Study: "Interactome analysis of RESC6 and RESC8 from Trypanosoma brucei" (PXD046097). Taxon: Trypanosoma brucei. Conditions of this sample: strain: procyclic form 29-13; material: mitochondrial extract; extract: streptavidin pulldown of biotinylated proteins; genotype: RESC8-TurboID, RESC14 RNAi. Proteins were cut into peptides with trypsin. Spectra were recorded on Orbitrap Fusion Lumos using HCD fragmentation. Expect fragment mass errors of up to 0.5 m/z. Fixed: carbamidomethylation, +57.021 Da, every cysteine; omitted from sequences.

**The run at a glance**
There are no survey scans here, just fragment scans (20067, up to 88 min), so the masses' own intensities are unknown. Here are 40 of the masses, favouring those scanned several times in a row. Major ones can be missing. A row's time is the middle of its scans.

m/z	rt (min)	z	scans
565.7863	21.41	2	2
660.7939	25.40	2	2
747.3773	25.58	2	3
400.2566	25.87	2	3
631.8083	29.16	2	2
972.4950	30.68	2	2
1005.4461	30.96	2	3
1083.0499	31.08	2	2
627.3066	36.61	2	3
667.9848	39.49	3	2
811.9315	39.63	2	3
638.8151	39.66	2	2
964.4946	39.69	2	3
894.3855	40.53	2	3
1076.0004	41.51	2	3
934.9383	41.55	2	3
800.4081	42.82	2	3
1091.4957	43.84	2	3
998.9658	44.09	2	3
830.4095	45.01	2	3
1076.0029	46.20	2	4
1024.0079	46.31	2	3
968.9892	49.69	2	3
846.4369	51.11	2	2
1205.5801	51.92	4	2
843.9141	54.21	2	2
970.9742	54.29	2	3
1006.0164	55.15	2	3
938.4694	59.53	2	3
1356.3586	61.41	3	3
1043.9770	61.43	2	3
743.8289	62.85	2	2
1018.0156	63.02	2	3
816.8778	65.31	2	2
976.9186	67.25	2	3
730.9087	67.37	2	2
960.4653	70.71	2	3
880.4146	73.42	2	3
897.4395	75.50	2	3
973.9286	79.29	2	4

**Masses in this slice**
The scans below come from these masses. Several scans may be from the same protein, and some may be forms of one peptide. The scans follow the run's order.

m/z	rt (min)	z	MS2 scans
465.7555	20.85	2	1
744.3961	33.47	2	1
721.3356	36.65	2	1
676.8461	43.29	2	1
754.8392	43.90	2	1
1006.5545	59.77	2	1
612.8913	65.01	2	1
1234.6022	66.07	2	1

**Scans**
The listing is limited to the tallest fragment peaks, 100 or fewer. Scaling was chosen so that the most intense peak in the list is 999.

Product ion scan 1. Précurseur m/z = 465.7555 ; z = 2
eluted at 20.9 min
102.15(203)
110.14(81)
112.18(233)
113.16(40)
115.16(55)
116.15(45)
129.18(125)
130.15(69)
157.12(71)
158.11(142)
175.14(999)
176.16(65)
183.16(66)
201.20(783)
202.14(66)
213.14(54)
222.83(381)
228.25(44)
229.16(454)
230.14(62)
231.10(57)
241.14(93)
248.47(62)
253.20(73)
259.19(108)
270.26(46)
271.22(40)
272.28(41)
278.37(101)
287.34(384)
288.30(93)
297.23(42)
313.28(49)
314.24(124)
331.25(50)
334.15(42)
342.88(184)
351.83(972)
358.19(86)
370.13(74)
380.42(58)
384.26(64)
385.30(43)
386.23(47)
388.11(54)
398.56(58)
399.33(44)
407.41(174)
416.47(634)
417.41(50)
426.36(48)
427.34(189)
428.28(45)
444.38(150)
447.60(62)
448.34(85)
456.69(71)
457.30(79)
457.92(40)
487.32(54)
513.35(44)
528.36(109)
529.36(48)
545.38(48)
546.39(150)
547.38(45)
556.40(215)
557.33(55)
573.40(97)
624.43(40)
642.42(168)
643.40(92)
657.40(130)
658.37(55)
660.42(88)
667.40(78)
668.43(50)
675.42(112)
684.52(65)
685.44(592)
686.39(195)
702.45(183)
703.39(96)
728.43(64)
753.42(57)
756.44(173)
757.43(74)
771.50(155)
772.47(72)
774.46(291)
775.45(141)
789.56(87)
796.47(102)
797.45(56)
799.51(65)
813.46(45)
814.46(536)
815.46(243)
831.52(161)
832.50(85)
Suggested sequence: VEEELRR, 85%; alternatively none of these, 15%
Peaks accounted for:
ion	m/z
y1	175.14
y5^2	351.83
a2	201.20
y6^2	416.47
y5-17	685.44
y6-17	814.46
b2	229.16
y4^2	287.34
y6-17 M+1	815.46
y4-17	556.40
y5-17 M+1	686.39
y3-17	427.34
y5	702.45
b6	756.44
y6	831.52
y3	444.38
y1-17	158.11
y2-17	314.24
y4	573.40
y5 M+1	703.39
b3	358.19
y6 M+1	832.50
b6 M+1	757.43
y1-18	157.12
y5-18	684.52
a6	728.43
y4-17 M+1	557.33
b4	487.32
y2	331.25
y2-18	313.28
y3-18	426.36
y6-18	813.46
y3-17 M+1	428.28

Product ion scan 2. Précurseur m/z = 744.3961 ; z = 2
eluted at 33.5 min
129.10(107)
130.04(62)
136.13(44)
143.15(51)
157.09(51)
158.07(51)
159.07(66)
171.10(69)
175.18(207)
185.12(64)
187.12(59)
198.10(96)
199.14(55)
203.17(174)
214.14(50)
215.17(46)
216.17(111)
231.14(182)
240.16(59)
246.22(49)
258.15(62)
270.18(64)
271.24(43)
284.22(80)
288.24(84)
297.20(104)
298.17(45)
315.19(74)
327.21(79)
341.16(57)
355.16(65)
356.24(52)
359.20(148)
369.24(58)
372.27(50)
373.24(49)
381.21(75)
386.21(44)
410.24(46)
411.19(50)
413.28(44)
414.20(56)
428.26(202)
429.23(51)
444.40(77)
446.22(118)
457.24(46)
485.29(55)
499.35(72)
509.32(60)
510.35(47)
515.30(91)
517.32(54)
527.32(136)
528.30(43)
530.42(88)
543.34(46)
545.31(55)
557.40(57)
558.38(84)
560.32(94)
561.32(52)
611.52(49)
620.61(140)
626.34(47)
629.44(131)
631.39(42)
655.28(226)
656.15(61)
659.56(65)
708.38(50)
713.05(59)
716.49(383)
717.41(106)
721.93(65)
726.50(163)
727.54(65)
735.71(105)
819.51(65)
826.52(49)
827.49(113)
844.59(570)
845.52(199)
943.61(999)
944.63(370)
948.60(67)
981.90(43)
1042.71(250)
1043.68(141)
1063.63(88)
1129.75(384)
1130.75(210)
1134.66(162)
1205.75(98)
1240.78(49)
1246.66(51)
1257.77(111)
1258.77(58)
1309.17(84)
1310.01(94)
Suggested sequence: TEQSVVQSNAGVIR, 99%
Peaks accounted for:
ion	m/z
y9	943.61
y8	844.59
y11	1129.75
y7	716.49
y9 M+1	944.63
y10	1042.71
y11 M+1	1130.75
y1	175.18
b4-18	428.26
y8 M+1	845.52
b2	231.14
a2	203.17
b3	359.20
y10 M+1	1043.68
y12-18^2	620.61
b5-18	527.32
y6	629.44
b4	446.22
y8-17	827.49
y12	1257.77
y7 M+1	717.41
precursor-18^2	735.71
y5	515.30
y2	288.24
y4	444.40
y2-18	270.18
y3-18	369.24
y12 M+1	1258.77
b3-18	341.16
b5	545.31
a5	517.32
y1-17	158.07
y1-18	157.09
y12-17	1240.78
y8-18	826.52
y6-18	611.52
b6-18	626.34

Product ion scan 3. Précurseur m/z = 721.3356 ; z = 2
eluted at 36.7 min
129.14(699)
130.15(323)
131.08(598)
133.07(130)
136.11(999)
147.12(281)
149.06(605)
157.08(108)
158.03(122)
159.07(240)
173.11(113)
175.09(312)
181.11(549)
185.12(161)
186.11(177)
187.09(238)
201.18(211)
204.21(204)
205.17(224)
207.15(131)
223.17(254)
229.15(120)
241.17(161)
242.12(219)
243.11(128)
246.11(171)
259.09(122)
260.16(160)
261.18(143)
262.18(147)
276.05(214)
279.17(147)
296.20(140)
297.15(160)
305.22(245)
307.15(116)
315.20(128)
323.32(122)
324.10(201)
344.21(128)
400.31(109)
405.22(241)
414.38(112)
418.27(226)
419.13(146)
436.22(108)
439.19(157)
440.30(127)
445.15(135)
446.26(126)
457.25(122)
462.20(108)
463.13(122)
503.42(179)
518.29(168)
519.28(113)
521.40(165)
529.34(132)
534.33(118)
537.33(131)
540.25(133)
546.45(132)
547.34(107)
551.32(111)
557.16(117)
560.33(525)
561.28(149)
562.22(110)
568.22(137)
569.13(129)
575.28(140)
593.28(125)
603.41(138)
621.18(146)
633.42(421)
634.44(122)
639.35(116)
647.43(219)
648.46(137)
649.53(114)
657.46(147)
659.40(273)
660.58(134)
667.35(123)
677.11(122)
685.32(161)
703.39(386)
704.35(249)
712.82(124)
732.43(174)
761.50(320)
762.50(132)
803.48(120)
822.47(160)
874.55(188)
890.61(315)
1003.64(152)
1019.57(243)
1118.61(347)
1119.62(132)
Suggested sequence: YCDEINTQLTGK, 99%
Peaks accounted for:
ion	m/z
y1-18	129.14
y10	1118.61
y7	761.50
y1	147.12
y3	305.22
y2-17	187.09
y4	418.27
y6	647.43
y2	204.21
b2	324.10
y8	874.55
y2-18	186.11
b3	439.19
y9	1003.64
a2	296.20
b4	568.22
a4	540.25
y5-17	529.34
y5	546.45
y10 M+1	1119.62
y7 M+1	762.50
y4-18	400.31

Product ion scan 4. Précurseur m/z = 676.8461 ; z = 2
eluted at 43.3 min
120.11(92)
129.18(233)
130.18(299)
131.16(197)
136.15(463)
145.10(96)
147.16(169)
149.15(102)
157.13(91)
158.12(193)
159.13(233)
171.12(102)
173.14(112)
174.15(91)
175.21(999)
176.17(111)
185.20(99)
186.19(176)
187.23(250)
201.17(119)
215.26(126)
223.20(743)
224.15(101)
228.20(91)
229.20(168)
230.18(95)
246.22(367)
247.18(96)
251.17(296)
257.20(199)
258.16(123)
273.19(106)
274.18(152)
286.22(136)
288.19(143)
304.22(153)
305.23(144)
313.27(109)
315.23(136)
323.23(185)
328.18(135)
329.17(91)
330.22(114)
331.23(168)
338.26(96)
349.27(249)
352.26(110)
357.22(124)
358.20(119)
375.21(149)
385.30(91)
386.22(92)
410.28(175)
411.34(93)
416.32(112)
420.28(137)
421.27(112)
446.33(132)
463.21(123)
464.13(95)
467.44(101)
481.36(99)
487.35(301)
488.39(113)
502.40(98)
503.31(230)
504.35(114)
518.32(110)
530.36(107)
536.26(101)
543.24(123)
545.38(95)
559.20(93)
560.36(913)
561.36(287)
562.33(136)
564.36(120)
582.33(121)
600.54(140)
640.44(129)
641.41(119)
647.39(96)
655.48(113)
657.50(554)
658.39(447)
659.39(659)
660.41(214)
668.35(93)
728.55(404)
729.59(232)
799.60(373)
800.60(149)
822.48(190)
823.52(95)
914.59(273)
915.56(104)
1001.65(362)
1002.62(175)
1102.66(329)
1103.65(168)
Suggested sequence: SYTSDAAGIAQLR, 99%
Peaks accounted for:
ion	m/z
y1	175.21
a2	223.20
y6	657.50
imm. Y	136.15
y7	728.55
y8	799.60
y10	1001.65
y11	1102.66
y4	487.35
b2	251.17
y9	914.59
y7 M+1	729.59
y10 M+1	1002.62
y11 M+1	1103.65
y8 M+1	800.60
y2	288.19
y5	600.54
y6-17	640.44
y4 M+1	488.39
y3	416.32
b3	352.26
y9 M+1	915.56
b5-18	536.26

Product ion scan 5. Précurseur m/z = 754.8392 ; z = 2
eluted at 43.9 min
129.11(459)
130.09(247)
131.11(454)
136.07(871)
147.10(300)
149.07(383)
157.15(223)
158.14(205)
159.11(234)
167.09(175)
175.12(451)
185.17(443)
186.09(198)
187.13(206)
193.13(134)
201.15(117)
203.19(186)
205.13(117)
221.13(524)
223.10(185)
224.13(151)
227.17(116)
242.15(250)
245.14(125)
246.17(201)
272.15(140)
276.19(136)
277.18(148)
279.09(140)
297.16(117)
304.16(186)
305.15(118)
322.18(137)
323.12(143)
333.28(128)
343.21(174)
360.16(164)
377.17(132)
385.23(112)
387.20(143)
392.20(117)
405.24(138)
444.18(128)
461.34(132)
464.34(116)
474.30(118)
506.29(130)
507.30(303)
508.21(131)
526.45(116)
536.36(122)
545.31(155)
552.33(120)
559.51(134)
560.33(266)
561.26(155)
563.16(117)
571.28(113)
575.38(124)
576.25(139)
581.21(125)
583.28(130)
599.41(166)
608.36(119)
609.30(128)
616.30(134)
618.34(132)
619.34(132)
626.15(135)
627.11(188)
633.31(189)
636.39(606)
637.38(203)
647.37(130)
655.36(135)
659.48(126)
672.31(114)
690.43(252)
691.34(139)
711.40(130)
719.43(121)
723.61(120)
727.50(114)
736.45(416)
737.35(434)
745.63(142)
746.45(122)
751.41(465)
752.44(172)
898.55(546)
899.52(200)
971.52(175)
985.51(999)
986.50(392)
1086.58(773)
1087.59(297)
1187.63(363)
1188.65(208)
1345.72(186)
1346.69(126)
Suggested sequence: YGTTTSFDEFNAR, 99%
Peaks accounted for:
ion	m/z
y8	985.51
y9	1086.58
y5	636.39
y7	898.55
b2	221.13
y6	751.41
y1	175.12
y8 M+1	986.50
y10	1187.63
y4	507.30
y9 M+1	1087.59
y1-18	157.15
y10 M+1	1188.65
y5 M+1	637.38
y2	246.17
y7 M+1	899.52
b3-18	304.16
b2-18	203.19
y12	1345.72
y3-17	343.21
y6 M+1	752.44
y3	360.16
b4-18	405.24
b3	322.18
a2	193.13
y5-17	619.34
y5-18	618.34
y4 M+1	508.21
b5-18	506.29
y12 M+1	1346.69

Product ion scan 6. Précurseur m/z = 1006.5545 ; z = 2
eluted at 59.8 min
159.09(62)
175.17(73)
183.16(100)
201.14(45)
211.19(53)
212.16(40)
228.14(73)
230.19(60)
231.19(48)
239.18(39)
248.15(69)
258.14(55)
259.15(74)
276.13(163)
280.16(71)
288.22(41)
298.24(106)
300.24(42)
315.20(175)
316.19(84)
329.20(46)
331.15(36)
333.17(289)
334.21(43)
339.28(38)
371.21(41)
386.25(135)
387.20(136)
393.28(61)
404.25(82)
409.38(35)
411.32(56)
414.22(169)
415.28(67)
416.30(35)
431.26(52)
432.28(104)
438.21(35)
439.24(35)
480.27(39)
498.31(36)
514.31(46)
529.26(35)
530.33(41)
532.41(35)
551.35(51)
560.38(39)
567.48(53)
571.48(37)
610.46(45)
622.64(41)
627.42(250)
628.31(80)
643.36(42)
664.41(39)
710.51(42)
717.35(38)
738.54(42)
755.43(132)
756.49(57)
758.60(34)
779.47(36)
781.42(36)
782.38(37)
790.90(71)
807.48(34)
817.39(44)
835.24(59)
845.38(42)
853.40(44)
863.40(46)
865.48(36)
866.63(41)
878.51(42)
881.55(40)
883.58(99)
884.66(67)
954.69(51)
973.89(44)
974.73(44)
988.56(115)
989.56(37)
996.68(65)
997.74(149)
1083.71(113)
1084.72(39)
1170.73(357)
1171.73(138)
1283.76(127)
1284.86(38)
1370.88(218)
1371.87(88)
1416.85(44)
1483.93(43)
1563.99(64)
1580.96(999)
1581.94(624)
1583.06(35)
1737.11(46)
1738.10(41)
Suggested sequence: QFGVPLSISSLQQPVQQR, 99%
Peaks accounted for:
ion	m/z
y14	1580.96
y10	1170.73
b3	333.17
y5	627.42
y12	1370.88
b3-18	315.20
b4-18 or y3-17	414.22
b2	276.13
precursor-18^2	997.74
y10 M+1	1171.73
y6	755.43
y11	1283.76
a10	988.56
y9	1083.71
b4	432.28
y7	883.58
y12 M+1	1371.87
a4	404.25
y5 M+1	628.31
b2-17	259.15
y1	175.17
a2	248.15
y7 M+1	884.66
y8	996.68
y6 M+1	756.49
b2-18	258.14
y3	431.26
y16	1737.11
y5-17	610.46
y13	1483.93
y6-17	738.54
y16 M+1	1738.10
y4	530.33
y9 M+1	1084.72
y11 M+1	1284.86
y7-18	865.48
b5	529.26

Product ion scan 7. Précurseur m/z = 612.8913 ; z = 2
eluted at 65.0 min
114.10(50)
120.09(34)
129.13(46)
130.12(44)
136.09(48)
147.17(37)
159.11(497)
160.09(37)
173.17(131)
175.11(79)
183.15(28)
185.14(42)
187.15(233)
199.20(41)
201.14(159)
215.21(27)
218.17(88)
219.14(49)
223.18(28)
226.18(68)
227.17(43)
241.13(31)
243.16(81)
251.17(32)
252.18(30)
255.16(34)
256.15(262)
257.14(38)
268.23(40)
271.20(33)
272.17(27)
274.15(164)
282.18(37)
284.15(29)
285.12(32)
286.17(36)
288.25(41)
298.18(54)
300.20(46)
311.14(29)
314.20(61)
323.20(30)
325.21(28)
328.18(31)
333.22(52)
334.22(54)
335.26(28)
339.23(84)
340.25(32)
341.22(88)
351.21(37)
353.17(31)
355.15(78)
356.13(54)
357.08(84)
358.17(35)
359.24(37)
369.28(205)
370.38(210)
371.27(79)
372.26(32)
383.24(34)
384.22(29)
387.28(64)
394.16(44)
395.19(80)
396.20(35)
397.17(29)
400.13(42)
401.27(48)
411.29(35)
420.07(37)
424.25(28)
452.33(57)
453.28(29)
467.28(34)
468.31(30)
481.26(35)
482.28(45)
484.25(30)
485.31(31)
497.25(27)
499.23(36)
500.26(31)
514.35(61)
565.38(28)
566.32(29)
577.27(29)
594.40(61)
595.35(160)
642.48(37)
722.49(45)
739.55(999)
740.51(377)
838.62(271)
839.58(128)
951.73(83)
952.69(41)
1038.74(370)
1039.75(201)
Suggested sequence: SVSIVPQLLLR, 99%
Peaks accounted for:
ion	m/z
y6	739.55
a2	159.11
y6 M+1	740.51
y9	1038.74
y7	838.62
b3-18	256.15
b2	187.15
y6^2	370.38
b4-18	369.28
y9 M+1	1039.75
b3	274.15
y7 M+1	839.58
y8	951.73
y1	175.11
b4	387.28
y4	514.35
y3	401.27
y6-17	722.49
y8 M+1	952.69
y2	288.25
y5	642.48
y2-17	271.20
b6-18	565.38

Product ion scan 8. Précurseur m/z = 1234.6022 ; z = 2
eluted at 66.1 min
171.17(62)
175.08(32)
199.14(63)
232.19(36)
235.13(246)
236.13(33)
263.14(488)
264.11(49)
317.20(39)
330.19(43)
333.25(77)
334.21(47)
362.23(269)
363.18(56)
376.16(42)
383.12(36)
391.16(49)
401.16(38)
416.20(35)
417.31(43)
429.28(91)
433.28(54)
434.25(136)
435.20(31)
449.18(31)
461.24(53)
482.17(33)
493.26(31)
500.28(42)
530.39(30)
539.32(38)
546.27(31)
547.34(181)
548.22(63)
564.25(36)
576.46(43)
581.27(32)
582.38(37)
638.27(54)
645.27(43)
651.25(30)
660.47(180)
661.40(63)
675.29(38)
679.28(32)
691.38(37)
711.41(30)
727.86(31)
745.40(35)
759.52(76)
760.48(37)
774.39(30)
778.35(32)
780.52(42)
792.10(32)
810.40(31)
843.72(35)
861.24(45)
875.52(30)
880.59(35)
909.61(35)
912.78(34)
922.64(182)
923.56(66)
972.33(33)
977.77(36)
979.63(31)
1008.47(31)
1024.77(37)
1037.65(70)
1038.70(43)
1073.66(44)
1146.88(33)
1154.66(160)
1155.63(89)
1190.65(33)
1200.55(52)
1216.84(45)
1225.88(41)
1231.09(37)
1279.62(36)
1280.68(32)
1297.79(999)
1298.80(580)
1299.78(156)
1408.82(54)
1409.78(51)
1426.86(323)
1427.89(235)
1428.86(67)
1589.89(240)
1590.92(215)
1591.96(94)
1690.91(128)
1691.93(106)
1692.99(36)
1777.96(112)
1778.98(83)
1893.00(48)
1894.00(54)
Suggested sequence: YVVVDDSTYEPYDYVILTTGR, 99%
Peaks accounted for:
ion	m/z
y11	1297.79
y11 M+1	1298.80
b2	263.14
y12	1426.86
b3	362.23
a2	235.13
y13	1589.89
y12 M+1	1427.89
y13 M+1	1590.92
y8	922.64
y5	547.34
y6	660.47
y4	434.25
y14	1690.91
y15	1777.96
y14 M+1	1691.93
y15 M+1	1778.98
y3	333.25
y7	759.52
y9	1037.65
y8 M+1	923.56
y5 M+1	548.22
y6 M+1	661.40
b3 M+1	363.18
y12-18	1408.82
a4	433.28
b4	461.24
y16	1893.00
y4-17	417.31
b5	576.46
y9 M+1	1038.70
b6	691.38
y2	232.19
y4-18	416.20
y1	175.08
b7	778.35
y4 M+1	435.20
y5-17	530.39

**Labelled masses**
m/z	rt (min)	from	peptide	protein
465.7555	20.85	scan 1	VEEELRR	-
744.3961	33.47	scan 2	TEQSVVQSNAGVIR	Guanylate kinase, putative (Q38AS6)
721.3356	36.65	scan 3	YCDEINTQLTGK	Guanylate kinase, putative (Q38AS6)
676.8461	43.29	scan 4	SYTSDAAGIAQLR	Tb07.27M11.570
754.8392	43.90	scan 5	YGTTTSFDEFNAR	Tb07.27M11.570
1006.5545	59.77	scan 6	QFGVPLSISSLQQPVQQR	Tb07.27M11.570
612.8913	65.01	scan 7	SVSIVPQLLLR	Tb07.27M11.570
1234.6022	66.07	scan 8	YVVVDDSTYEPYDYVILTTGR	Tb07.27M11.570

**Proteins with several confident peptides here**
- Scans 2 and 3: 2 peptides of Guanylate kinase, putative (Tb10.6k15.3960, Q38AS6). These scans cover residues 154-179 of its 264 residues.
- Scans 4, 5, 6, 7 and 8: 5 peptides of Cilia- and flagella-associated protein 61 N-terminal domain-containing protein (Tb07.27M11.570, Q57WR9). These scans cover residues 21-33, 216-226, 741-779 and 982-994 of its 1347 residues.